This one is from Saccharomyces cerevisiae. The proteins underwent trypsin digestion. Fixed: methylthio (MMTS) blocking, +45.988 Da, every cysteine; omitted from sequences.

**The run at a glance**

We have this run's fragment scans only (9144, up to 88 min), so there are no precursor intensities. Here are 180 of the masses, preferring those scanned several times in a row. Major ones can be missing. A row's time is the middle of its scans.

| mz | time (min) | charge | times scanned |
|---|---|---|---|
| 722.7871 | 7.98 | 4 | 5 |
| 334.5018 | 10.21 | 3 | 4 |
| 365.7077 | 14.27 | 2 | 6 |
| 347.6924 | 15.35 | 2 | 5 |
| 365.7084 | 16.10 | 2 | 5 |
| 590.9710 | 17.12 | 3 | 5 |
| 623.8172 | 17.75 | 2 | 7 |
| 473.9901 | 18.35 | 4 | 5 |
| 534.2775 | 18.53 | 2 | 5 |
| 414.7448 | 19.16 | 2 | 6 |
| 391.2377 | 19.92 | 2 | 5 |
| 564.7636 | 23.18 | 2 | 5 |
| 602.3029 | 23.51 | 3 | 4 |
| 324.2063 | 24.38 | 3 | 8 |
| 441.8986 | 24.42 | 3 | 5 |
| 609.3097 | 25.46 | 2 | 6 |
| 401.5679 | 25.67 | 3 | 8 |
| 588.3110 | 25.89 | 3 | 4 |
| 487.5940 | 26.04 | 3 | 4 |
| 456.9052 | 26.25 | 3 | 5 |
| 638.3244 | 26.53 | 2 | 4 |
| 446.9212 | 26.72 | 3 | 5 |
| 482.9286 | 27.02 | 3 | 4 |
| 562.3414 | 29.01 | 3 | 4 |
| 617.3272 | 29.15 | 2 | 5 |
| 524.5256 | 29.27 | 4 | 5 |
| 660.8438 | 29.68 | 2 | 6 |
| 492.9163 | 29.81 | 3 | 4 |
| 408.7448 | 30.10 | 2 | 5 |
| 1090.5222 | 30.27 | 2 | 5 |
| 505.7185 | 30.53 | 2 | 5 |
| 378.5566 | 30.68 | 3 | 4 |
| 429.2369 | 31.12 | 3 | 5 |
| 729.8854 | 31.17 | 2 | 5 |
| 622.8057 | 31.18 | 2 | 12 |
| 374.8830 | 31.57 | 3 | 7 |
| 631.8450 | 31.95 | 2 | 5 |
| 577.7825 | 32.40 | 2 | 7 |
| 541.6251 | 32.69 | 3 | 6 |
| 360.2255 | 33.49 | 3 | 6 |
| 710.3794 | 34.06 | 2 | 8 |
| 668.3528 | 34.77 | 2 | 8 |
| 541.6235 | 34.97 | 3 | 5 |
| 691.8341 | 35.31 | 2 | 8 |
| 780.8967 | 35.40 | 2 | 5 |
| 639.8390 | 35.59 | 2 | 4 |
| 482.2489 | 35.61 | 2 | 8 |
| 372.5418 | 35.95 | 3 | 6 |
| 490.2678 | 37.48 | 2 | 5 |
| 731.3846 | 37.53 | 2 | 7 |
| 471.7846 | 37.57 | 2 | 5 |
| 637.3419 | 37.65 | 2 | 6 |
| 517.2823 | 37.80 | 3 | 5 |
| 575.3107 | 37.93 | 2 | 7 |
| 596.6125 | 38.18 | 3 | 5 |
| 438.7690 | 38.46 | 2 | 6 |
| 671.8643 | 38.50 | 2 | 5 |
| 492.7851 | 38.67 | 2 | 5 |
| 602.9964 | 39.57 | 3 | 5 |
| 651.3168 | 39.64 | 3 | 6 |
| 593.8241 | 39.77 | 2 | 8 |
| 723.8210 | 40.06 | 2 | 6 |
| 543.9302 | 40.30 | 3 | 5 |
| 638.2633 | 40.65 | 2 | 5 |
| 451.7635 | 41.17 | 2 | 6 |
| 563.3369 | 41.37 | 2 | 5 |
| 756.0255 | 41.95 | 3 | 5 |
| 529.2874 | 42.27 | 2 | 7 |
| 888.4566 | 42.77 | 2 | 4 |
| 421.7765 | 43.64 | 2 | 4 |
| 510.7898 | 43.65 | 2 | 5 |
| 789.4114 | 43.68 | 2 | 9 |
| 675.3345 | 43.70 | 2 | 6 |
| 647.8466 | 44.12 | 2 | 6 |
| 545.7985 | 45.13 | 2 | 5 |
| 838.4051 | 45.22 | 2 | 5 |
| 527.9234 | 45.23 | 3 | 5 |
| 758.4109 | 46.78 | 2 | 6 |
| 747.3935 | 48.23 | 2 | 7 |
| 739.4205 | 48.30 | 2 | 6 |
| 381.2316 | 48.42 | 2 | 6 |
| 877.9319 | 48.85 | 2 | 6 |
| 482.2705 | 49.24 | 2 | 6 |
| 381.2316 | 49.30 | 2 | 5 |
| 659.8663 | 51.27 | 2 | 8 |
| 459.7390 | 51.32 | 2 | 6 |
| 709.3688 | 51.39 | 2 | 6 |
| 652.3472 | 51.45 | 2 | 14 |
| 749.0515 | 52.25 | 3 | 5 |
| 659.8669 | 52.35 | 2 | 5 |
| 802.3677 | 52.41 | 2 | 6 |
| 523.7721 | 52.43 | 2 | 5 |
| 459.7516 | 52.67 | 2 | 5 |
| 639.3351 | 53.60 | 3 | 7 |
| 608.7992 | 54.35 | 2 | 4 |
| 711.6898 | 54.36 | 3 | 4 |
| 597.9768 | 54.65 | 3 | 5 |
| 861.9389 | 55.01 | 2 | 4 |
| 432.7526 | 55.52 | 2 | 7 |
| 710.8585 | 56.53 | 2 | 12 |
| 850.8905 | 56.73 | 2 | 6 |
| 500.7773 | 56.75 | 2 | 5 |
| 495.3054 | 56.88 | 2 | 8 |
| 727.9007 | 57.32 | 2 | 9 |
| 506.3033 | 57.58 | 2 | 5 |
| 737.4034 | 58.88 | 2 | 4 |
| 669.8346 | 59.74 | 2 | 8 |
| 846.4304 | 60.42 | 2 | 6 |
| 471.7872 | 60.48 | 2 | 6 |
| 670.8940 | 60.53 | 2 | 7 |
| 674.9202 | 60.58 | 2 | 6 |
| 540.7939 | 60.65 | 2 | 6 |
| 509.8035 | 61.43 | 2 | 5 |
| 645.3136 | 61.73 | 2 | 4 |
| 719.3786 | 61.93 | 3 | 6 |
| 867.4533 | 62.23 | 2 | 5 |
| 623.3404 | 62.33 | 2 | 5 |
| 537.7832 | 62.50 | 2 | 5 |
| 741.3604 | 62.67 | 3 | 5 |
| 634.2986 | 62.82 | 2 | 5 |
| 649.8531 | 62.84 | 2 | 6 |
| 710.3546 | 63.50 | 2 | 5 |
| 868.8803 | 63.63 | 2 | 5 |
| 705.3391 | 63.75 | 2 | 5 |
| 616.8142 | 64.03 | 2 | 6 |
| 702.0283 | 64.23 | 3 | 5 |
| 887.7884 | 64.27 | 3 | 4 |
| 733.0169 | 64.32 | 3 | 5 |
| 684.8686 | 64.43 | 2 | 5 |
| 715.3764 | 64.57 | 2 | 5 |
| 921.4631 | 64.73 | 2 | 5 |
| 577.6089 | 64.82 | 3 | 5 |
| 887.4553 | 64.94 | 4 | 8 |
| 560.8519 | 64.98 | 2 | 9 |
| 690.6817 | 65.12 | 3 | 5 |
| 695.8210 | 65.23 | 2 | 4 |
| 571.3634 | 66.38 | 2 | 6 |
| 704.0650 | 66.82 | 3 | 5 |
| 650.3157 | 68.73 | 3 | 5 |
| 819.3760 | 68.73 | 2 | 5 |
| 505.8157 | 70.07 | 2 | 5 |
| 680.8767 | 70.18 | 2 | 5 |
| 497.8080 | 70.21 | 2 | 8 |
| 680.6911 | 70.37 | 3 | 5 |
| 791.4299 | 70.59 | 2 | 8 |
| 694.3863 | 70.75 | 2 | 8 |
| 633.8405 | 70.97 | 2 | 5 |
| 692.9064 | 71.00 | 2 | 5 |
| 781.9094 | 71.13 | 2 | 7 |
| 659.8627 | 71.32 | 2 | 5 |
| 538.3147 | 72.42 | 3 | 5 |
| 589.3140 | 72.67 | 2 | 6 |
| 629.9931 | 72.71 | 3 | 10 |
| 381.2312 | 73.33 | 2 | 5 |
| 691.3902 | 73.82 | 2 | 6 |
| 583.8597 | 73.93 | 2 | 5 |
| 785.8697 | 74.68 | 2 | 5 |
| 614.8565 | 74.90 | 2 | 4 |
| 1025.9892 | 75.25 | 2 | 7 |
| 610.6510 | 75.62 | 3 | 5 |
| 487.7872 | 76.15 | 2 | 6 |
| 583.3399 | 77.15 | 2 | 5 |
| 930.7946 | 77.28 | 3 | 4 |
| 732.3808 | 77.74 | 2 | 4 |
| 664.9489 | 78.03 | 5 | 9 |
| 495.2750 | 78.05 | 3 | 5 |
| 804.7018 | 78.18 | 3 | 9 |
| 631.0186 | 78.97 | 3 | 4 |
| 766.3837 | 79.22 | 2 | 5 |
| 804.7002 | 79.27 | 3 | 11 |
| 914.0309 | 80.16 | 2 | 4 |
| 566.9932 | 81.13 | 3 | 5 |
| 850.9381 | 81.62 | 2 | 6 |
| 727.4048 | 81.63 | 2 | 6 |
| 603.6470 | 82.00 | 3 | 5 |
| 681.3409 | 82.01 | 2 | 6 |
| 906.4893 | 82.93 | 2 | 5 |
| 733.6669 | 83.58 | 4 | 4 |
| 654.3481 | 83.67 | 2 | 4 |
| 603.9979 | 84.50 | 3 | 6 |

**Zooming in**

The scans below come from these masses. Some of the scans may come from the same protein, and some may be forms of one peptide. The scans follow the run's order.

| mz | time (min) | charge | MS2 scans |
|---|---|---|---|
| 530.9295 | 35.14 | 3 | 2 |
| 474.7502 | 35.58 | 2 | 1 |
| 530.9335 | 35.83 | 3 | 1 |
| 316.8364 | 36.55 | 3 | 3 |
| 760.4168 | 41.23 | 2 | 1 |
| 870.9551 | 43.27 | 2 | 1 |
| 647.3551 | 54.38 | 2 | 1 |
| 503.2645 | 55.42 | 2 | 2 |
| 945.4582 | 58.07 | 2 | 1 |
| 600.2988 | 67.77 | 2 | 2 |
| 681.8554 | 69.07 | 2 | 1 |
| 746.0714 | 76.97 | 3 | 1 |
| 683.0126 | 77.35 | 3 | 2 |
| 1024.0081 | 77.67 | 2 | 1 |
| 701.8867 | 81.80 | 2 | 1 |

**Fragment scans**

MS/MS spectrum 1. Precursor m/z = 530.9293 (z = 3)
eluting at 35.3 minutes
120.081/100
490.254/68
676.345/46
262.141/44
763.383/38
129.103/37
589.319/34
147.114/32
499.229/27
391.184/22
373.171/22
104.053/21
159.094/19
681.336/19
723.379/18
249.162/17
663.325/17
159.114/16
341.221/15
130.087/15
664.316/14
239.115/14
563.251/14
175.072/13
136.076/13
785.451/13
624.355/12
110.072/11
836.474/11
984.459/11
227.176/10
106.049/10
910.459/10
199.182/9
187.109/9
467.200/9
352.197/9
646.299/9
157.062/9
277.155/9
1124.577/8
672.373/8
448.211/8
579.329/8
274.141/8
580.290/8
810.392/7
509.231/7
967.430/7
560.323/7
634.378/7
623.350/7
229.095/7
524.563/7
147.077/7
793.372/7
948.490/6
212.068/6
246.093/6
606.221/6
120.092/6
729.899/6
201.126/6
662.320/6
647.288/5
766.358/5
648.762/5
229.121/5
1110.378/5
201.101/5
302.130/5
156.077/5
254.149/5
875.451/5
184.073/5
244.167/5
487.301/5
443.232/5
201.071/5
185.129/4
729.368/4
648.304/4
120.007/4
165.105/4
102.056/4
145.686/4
Best match: NNTHLTFSSVVEDK
Reliability: high
Marked peaks:
147.114 y1
262.141 y2
391.184 y3
490.254 y4
589.319 y5
676.345 y6
763.383 y7
910.459 y8
1124.577 y10
229.095 b2
467.200 b4
580.290 b5
681.336 b6
129.103 y1-H2O
130.087 y1-NH3
373.171 y3-H2O
212.068 b2-NH3
563.251 b5-NH3
663.325 b6-H2O
664.316 b6-NH3
810.392 b7-H2O
984.459 b9-H2O
201.101 a2
147.077 int SS-CO
157.062 int SS-H2O
159.114 int SV-CO
175.072 int SS
187.109 int SV
201.126 int VE-CO
229.121 int VE
239.115 int TH
274.141 int SSV
352.197 int THL
102.056 imm(E)
110.072 imm(H)
120.081 imm(F)

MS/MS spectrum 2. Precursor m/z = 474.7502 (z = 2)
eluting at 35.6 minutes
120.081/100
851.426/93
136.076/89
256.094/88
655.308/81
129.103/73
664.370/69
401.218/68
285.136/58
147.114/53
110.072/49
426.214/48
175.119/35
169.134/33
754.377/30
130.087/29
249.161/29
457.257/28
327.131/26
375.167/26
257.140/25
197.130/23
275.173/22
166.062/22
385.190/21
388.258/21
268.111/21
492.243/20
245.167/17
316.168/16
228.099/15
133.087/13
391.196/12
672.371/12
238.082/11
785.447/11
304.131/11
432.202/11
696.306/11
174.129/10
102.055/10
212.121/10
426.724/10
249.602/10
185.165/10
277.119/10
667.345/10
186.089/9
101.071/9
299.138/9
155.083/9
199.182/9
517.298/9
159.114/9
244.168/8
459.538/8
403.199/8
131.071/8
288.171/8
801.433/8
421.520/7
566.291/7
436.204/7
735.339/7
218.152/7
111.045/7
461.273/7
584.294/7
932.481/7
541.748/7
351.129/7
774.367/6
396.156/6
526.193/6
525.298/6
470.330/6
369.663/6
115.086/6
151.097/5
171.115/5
Best match: FHFEIGAK
Reliability: high
Marked peaks:
147.114 y1
218.152 y2
275.173 y3
388.258 y4
517.298 y5
664.370 y6
801.433 y7
401.218 y7^2
285.136 b2
432.202 b3
129.103 y1-H2O
130.087 y1-NH3
257.140 a2
102.055 imm(E)
110.072 imm(H)
120.081 imm(F)

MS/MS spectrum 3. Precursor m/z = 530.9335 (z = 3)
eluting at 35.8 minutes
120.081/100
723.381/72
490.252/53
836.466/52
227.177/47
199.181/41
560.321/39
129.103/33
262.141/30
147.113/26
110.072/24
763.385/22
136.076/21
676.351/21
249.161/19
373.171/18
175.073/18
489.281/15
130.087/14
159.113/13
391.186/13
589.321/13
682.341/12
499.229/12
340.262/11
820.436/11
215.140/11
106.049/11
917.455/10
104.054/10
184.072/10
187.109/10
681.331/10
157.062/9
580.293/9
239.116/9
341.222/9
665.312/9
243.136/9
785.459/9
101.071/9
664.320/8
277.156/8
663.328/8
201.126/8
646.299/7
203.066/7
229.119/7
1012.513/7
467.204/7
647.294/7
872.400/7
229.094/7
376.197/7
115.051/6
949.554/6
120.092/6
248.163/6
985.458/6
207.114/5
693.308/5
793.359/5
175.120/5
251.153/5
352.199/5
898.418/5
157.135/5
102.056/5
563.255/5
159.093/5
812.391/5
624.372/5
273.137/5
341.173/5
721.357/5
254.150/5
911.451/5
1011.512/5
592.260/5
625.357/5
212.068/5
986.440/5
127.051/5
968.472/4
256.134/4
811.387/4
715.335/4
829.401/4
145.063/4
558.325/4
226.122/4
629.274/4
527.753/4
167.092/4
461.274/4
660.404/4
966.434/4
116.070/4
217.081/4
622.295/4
The same precursor as scan 1. Recurring here: that scan's b6, y1, y2, y3, y4, y5, y6 and y7.
Best match: NNTHLTFSSVVEDK
Reliability: fairly high
Marked peaks:
147.113 y1
262.141 y2
391.186 y3
490.252 y4
589.321 y5
676.351 y6
763.385 y7
1011.512 y9
229.094 b2
467.204 b4
580.293 b5
681.331 b6
341.173 b6^2
665.312 b12^2
129.103 y1-H2O
130.087 y1-NH3
373.171 y3-H2O
212.068 b2-NH3
563.255 b5-NH3
663.328 b6-H2O
811.387 b7-NH3
898.418 b8-NH3
352.199 int THL
102.056 imm(E)
110.072 imm(H)
120.081 imm(F)

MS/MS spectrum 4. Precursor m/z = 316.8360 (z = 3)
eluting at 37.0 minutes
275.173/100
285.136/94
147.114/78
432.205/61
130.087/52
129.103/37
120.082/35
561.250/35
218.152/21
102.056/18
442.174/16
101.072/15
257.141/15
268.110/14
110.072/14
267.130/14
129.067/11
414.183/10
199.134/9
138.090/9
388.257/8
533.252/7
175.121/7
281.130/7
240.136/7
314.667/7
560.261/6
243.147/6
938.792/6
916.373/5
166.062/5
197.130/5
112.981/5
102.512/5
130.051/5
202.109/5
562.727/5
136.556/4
Same neutral mass as scan 2, in a different charge state. Recurring here: scan 2's b2, b3, y1, y2, y3 and y4.
Best match: FHFEIGAK
Reliability: high
Marked peaks:
147.114 y1
218.152 y2
275.173 y3
138.090 y3^2
388.257 y4
285.136 b2
432.205 b3
561.250 b4
281.130 b4^2
129.103 y1-H2O
130.087 y1-NH3
267.130 b2-H2O
257.141 a2
533.252 a4
101.072 int GA-CO
129.067 int GA
102.056 imm(E)
110.072 imm(H)
120.082 imm(F)

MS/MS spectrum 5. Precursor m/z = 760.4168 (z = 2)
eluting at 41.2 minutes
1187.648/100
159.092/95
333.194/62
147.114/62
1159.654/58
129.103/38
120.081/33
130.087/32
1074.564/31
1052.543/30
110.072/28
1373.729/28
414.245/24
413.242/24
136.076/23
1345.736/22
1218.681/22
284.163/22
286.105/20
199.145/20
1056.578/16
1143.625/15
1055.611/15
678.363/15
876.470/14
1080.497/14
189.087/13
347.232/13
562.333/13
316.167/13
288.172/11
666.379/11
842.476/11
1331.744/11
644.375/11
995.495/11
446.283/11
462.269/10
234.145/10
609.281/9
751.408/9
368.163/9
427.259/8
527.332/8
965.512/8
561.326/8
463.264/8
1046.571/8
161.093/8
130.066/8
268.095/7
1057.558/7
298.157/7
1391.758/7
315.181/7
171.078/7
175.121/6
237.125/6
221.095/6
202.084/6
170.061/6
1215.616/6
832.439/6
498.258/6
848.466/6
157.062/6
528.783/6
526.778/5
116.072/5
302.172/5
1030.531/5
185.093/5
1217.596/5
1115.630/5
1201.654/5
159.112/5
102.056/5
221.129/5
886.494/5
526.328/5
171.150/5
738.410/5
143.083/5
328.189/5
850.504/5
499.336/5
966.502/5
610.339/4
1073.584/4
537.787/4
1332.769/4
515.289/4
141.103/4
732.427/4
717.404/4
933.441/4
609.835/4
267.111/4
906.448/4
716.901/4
Best match: STLYGRPTPTLWK
Reliability: high
Marked peaks:
147.114 y1
333.194 y2
446.283 y3
644.375 y5
842.476 y7
1055.611 y9
1218.681 y10
609.835 y10^2
1331.744 y11
666.379 y11^2
716.901 y12^2
189.087 b2
302.172 b3
678.363 b6
876.470 b8
1074.564 b10
537.787 b10^2
1187.648 b11
1373.729 b12
129.103 y1-H2O
130.087 y1-NH3
315.181 y2-H2O
316.167 y2-NH3
1201.654 y10-NH3
171.078 b2-H2O
284.163 b3-H2O
528.783 b10-H2O^2
161.093 a2
848.466 a8
1046.571 a10
1159.654 a11
1345.736 a12
751.408 prec-H2O^2
221.095 int YG
413.242 int TPTL
136.076 imm(Y)
159.092 imm(W)
610.339 y10^2 M+1
717.404 y12^2 M+1

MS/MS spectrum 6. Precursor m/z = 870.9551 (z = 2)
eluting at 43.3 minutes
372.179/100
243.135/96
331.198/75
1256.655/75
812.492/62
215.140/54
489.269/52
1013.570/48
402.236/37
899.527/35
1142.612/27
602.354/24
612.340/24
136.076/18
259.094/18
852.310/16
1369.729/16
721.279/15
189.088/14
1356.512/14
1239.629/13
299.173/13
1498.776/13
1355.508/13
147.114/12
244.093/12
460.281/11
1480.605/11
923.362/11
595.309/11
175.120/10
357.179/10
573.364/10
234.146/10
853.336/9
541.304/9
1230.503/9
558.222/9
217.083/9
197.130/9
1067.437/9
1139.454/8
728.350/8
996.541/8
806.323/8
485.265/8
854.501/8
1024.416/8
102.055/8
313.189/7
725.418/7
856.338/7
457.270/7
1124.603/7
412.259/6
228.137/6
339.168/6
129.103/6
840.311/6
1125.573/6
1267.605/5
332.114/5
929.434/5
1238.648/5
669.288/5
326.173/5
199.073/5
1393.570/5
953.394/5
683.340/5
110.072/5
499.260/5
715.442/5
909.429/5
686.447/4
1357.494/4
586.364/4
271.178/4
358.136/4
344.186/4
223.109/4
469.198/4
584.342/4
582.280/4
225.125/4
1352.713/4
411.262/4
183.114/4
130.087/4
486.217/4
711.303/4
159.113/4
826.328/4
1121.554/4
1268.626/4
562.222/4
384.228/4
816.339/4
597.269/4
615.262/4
Best match: IEEINENSPLLSAPSK
Reliability: high
Marked peaks:
147.114 y1
234.146 y2
331.198 y3
402.236 y4
489.269 y5
602.354 y6
715.442 y7
812.492 y8
899.527 y9
1013.570 y10
1142.612 y11
1256.655 y12
1369.729 y13
1498.776 y14
243.135 b2
372.179 b3
485.265 b4
728.350 b6
929.434 b8
129.103 y1-H2O
130.087 y1-NH3
313.189 y3-H2O
384.228 y4-H2O
584.342 y6-H2O
996.541 y10-NH3
1124.603 y11-H2O
1238.648 y12-H2O
1239.629 y12-NH3
1352.713 y13-NH3
225.125 b2-H2O
582.280 b5-NH3
1121.554 b10-H2O
215.140 a2
344.186 a3
457.270 a4
228.137 int IN
244.093 int NE
259.094 int EE
339.168 int EIN-H2O
357.179 int EIN
358.136 int NEN
411.262 int SPLL
102.055 imm(E)

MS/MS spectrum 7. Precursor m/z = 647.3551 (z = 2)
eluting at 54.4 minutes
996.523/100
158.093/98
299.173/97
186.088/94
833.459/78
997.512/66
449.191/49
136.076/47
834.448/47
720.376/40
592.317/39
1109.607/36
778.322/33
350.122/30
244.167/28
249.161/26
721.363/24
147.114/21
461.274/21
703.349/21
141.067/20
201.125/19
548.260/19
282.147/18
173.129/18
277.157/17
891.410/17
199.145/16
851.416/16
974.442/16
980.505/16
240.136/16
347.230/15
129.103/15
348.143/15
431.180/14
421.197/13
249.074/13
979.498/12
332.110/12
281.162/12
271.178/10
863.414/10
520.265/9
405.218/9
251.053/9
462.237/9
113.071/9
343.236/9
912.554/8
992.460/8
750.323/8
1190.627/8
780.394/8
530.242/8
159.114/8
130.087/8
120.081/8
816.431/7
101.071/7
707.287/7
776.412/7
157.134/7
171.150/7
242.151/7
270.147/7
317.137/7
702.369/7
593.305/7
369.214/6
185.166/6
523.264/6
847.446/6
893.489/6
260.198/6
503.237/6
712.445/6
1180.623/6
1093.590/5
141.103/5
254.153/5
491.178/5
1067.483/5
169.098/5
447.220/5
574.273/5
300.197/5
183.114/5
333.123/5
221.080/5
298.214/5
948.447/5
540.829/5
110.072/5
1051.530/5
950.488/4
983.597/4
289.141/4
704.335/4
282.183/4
Best match: LSLSINDIQYK
Reliability: fairly high
Marked peaks:
147.114 y1
780.394 y6
893.489 y7
980.505 y8
1093.590 y9
1180.623 y10
201.125 b2
129.103 y1-H2O
130.087 y1-NH3
183.114 b2-H2O
173.129 a2
101.071 imm(Q)
136.076 imm(Y)

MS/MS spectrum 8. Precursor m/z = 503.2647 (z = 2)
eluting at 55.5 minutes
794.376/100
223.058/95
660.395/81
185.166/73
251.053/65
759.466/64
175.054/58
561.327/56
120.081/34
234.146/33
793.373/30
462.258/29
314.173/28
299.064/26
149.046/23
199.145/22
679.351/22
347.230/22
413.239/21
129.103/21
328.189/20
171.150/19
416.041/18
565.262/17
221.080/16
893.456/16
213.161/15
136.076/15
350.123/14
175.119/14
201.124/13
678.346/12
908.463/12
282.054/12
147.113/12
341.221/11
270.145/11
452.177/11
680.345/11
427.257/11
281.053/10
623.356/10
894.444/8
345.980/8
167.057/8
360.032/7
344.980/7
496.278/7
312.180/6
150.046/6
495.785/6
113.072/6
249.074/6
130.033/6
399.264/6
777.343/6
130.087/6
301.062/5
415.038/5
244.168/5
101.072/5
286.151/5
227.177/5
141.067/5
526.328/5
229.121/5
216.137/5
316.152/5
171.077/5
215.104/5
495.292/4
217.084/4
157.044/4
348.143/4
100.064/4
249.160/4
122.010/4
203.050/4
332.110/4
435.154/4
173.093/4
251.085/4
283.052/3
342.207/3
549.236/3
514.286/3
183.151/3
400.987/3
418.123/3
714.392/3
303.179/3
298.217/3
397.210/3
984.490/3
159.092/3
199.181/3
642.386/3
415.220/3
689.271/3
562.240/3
Best match: LVDILCQR
Reliability: fairly high
Marked peaks:
175.119 y1
303.179 y2
452.177 y3
565.262 y4
678.346 y5
793.373 y6
213.161 b2
328.189 b3
286.151 y2-NH3
435.154 y3-NH3
185.166 a2
101.072 imm(Q)

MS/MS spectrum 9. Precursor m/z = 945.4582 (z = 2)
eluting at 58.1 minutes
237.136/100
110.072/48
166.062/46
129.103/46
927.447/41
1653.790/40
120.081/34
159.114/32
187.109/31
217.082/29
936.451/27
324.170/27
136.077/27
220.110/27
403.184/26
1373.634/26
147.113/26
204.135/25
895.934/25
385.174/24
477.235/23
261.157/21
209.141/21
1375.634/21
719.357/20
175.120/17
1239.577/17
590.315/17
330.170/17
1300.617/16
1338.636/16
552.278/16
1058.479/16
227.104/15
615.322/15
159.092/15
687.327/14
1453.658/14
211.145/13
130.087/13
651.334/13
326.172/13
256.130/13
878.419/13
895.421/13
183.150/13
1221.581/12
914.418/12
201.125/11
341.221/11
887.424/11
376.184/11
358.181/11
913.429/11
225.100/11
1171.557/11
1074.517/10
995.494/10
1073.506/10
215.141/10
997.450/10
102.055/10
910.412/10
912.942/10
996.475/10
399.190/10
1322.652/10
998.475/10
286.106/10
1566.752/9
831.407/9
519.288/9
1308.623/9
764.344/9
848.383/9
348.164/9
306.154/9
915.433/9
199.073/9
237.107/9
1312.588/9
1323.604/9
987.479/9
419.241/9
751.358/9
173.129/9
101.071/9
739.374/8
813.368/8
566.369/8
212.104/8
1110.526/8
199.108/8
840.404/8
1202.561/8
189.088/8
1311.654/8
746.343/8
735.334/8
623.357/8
Best match: VHSLDVEDYIELTDNK
Reliability: high
Marked peaks:
147.113 y1
261.157 y2
376.184 y3
477.235 y4
590.315 y5
719.357 y6
995.494 y8
1110.526 y9
1239.577 y10
1338.636 y11
1453.658 y12
1566.752 y13
1653.790 y14
895.934 y15^2
237.136 b2
324.170 b3
552.278 b5
651.334 b6
895.421 b8
1058.479 b9
1171.557 b10
1300.617 b11
129.103 y1-H2O
130.087 y1-NH3
1221.581 y10-H2O
887.424 y15-NH3^2
306.154 b3-H2O
419.241 b4-H2O
209.141 a2
936.451 prec-H2O^2
102.055 imm(E)
110.072 imm(H)
136.077 imm(Y)

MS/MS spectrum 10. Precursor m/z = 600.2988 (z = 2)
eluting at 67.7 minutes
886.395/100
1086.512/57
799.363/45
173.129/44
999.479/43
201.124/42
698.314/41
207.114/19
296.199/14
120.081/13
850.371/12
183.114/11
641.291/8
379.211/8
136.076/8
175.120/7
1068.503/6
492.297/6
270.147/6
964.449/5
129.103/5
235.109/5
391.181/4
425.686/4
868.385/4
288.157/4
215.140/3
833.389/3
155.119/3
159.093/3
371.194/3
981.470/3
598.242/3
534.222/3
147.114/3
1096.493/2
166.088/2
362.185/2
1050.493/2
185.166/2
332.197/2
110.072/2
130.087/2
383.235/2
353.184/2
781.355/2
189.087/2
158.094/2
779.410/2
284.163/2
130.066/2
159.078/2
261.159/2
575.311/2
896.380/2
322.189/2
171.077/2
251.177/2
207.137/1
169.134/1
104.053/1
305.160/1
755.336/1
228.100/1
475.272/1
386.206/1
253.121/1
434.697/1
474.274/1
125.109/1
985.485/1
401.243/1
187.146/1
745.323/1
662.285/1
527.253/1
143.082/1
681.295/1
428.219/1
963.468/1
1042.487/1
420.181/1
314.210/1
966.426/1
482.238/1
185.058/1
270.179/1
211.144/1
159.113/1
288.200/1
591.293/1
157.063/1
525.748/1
Best match: ISLSTGCLGFR
Reliability: high
Marked peaks:
175.120 y1
322.189 y2
379.211 y3
492.297 y4
641.291 y5
698.314 y6
799.363 y7
886.395 y8
999.479 y9
1086.512 y10
201.124 b2
314.210 b3
401.243 b4
158.094 y1-NH3
305.160 y2-NH3
362.185 y3-NH3
475.272 y4-NH3
681.295 y6-NH3
781.355 y7-H2O
391.181 y7-H2O^2
868.385 y8-H2O
434.697 y8-H2O^2
981.470 y9-H2O
1068.503 y10-H2O
183.114 b2-H2O
296.199 b3-H2O
383.235 b4-H2O
173.129 a2
591.293 prec-H2O^2
159.078 int TG
171.077 int ST-H2O
189.087 int ST
270.147 int SLS-H2O
288.157 int SLS
120.081 imm(F)

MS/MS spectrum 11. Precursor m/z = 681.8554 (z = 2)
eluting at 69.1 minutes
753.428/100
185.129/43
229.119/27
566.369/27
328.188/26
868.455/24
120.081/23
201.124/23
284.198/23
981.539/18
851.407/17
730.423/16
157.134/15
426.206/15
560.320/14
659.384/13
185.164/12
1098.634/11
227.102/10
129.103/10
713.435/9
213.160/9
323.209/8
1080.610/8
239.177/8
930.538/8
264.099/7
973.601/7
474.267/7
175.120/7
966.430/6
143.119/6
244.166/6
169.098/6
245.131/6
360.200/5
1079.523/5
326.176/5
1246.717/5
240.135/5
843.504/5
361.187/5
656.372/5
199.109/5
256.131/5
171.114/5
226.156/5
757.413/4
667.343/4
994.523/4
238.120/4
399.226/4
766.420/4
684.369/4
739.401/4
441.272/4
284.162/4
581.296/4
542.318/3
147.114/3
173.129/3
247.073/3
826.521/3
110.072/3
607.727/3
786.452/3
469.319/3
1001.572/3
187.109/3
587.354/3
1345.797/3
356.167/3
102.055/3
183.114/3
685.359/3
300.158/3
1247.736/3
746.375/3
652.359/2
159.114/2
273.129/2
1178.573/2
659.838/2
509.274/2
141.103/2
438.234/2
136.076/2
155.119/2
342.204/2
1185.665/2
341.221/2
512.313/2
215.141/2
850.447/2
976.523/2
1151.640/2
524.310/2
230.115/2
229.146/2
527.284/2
Best match: LAVLDPS[+79.9663]ILGER
Reliability: high
Marked peaks:
175.120 y1
361.187 y3
474.267 y4
587.354 y5
851.407 y7
426.206 y7^2
966.430 y8
1079.523 y9
1178.573 y10
185.129 b2
284.198 b3
512.313 b5
656.372 y6-H3PO4
753.428 y7-H3PO4
868.455 y8-H3PO4
981.539 y9-H3PO4
1080.610 y10-H3PO4
1151.640 y11-H3PO4
157.134 a2
300.158 int LGE
328.188 int VLD
399.226 int AVLD
102.055 imm(E)

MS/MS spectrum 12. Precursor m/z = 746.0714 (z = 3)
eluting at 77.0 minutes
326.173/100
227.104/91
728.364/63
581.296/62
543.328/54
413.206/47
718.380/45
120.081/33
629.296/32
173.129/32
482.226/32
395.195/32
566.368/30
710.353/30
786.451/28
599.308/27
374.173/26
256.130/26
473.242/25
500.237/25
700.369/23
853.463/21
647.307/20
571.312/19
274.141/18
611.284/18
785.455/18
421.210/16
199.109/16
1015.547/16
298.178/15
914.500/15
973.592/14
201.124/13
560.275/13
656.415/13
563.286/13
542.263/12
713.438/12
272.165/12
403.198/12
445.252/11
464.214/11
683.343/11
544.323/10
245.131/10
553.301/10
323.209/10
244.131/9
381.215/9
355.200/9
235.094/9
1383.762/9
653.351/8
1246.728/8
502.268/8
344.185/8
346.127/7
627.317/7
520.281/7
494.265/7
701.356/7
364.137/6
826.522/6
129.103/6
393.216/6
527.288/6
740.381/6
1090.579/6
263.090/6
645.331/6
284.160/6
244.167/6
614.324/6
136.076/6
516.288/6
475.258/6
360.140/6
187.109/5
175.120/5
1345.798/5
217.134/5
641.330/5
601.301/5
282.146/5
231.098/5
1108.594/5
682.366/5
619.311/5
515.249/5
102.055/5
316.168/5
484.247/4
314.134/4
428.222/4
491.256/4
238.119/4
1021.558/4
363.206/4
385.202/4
Best match: SIAMLSHIPASLTEELPLASR
Reliability: high
Marked peaks:
175.120 y1
543.328 y5
656.415 y6
785.455 y7
914.500 y8
1015.547 y9
1383.762 y13
201.124 b2
272.165 b3
403.198 b4
516.288 b5
740.381 b7
853.463 b8
1021.558 b10
1108.594 b11
316.168 y3-NH3
1090.579 b11-H2O
173.129 a2
244.167 a3
102.055 imm(E)

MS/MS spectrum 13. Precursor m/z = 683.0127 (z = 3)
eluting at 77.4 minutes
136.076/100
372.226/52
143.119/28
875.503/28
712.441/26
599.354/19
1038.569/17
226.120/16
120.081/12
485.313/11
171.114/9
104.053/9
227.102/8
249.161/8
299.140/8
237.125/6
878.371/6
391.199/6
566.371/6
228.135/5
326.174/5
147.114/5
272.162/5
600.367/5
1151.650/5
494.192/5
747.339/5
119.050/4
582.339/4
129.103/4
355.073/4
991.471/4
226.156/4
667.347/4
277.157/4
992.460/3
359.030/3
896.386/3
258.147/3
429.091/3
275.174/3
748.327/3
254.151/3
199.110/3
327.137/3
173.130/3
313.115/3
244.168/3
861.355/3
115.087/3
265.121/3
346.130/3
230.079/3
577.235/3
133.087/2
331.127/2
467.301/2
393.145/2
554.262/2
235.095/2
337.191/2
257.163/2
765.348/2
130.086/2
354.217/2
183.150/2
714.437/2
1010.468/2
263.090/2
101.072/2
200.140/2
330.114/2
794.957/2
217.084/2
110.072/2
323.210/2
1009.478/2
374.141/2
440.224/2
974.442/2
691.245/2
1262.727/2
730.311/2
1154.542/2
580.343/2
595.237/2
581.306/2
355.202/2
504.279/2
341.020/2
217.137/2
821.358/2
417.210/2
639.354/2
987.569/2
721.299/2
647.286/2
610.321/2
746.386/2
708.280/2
Best match: GLTYNDTMLYYLNLPQK
Reliability: high
Marked peaks:
147.114 y1
275.174 y2
372.226 y3
485.313 y4
599.354 y5
712.441 y6
875.503 y7
1038.569 y8
1151.650 y9
171.114 b2
272.162 b3
765.348 b7
896.386 b8
1009.478 b9
129.103 y1-H2O
130.086 y1-NH3
257.163 y2-H2O
258.147 y2-NH3
354.217 y3-H2O
355.202 y3-NH3
467.301 y4-H2O
254.151 b3-H2O
747.339 b7-H2O
878.371 b8-H2O
991.471 b9-H2O
143.119 a2
244.168 a3
200.140 int LN-CO
217.084 int DT
226.120 int PQ
228.135 int LN
230.079 int ND
237.125 int TY-CO
249.161 int LY-CO
265.121 int TY
277.157 int LY
299.140 int YY-CO
313.115 int NDT-H2O
327.137 int YY
331.127 int NDT
391.199 int YLN
393.145 int YND
440.224 int LYY
494.192 int TYND
554.262 int YYLN
101.072 imm(Q)
104.053 imm(M)
136.076 imm(Y)

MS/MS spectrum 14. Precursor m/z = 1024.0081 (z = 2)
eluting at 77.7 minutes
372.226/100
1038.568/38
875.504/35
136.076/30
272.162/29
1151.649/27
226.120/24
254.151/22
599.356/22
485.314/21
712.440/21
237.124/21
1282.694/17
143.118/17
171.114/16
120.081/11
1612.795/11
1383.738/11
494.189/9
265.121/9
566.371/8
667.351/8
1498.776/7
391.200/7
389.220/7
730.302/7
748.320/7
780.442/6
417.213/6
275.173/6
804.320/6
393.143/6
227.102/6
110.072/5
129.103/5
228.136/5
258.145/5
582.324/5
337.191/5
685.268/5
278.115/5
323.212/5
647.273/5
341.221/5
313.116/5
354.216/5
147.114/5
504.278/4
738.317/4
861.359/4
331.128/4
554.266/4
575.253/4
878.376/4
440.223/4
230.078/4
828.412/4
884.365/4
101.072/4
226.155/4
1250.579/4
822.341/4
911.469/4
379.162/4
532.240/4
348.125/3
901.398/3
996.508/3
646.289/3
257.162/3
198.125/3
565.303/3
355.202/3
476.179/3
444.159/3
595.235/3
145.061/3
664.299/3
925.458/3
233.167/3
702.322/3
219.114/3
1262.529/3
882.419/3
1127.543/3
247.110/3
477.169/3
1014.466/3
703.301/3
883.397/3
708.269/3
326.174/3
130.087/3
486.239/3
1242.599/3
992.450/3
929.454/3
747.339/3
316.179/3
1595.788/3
Same neutral mass as scan 13, at another charge and at about the same time. Recurring here: that scan's y2, y3, y4, y5, y6, y7, y8 and y9.
Best match: GLTYNDTMLYYLNLPQK
Reliability: fairly high
Marked peaks:
147.114 y1
275.173 y2
372.226 y3
485.314 y4
599.356 y5
712.440 y6
875.504 y7
1038.568 y8
1151.649 y9
1282.694 y10
1383.738 y11
1498.776 y12
171.114 b2
272.162 b3
664.299 b6
129.103 y1-H2O
130.087 y1-NH3
257.162 y2-H2O
258.145 y2-NH3
354.216 y3-H2O
355.202 y3-NH3
582.324 y5-NH3
1595.788 y13-NH3
254.151 b3-H2O
417.213 b4-H2O
532.240 b5-NH3
646.289 b6-H2O
647.273 b6-NH3
747.339 b7-H2O
748.320 b7-NH3
878.376 b8-H2O
992.450 b9-NH3
143.118 a2
198.125 int PQ-CO
226.120 int PQ
228.136 int LN
230.078 int ND
237.124 int TY-CO
247.110 int TY-H2O
265.121 int TY
278.115 int YN
313.116 int NDT-H2O
331.128 int NDT
341.221 int LNL
348.125 int DTM
379.162 int TYN
391.200 int YLN
393.143 int YND
440.223 int LYY
494.189 int TYND
554.266 int YYLN
101.072 imm(Q)
136.076 imm(Y)

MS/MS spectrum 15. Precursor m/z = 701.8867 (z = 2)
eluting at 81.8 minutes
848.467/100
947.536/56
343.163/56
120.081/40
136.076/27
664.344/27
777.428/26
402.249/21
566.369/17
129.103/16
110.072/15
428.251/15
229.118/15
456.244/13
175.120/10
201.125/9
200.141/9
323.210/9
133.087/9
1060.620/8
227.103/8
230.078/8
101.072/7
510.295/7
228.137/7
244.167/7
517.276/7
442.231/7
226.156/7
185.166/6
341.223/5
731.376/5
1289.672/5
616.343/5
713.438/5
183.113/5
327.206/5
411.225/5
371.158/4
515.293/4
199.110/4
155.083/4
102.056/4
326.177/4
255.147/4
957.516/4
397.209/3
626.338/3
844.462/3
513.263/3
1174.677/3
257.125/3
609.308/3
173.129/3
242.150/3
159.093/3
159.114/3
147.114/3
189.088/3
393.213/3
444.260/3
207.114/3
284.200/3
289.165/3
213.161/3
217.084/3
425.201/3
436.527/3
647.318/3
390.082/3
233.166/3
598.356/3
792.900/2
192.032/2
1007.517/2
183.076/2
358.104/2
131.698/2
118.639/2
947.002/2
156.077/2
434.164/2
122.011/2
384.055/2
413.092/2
Best match: VENIGLLFNIDR
Reliability: high
Marked peaks:
175.120 y1
517.276 y4
664.344 y5
777.428 y6
947.536 y8
1060.620 y9
229.118 b2
343.163 b3
456.244 b4
513.263 b5
647.318 y5-NH3
201.125 a2
428.251 a4
284.200 int IGL
102.056 imm(E)
120.081 imm(F)

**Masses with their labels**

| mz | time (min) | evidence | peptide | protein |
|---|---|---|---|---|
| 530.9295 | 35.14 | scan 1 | NNTHLTFSSVVEDK | MRPS18 |
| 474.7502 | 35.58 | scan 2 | FHFEIGAK | VPS13 |
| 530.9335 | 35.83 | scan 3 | NNTHLTFSSVVEDK | MRPS18 |
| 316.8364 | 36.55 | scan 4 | FHFEIGAK | VPS13 |
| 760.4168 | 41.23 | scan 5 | STLYGRPTPTLWK | VBA4 |
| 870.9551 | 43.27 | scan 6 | IEEINENSPLLSAPSK | VBA4 |
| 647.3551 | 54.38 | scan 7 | LSLSINDIQYK | VPS13 |
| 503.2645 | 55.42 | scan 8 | LVDILCQR | VPS13 |
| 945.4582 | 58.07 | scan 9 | VHSLDVEDYIELTDNK | VPS13 |
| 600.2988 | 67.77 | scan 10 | ISLSTGCLGFR | MRPS18 |
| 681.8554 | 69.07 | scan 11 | LAVLDPS[+79.9663]ILGER | VPS13 |
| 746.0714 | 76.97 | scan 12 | SIAMLSHIPASLTEELPLASR | VPS13 |
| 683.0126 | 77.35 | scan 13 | GLTYNDTMLYYLNLPQK | MRPS18 |
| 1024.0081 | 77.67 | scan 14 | GLTYNDTMLYYLNLPQK | MRPS18 |
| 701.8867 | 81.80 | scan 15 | VENIGLLFNIDR | VPS13 |

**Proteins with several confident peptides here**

- Scans 1, 3, 10, 13 and 14: 3 peptides of Small ribosomal subunit protein uS11m (MRPS18, P42847). These scans cover residues 85-98, 105-121 and 124-134 of its 217 residues.
- Scans 2, 4, 7, 8, 9, 11, 12 and 15: 7 peptides of Intermembrane lipid transfer protein VPS13 (VPS13, Q07878). These scans cover residues 825-835, 924-931, 949-964, 1290-1301, 1709-1720, 1845-1865 and 2074-2081 of its 3144 residues.
- Scans 5 and 6: 2 peptides of Vacuolar basic amino acid transporter 4 (VBA4, Q04602). These scans cover residues 55-70 and 431-443 of its 768 residues.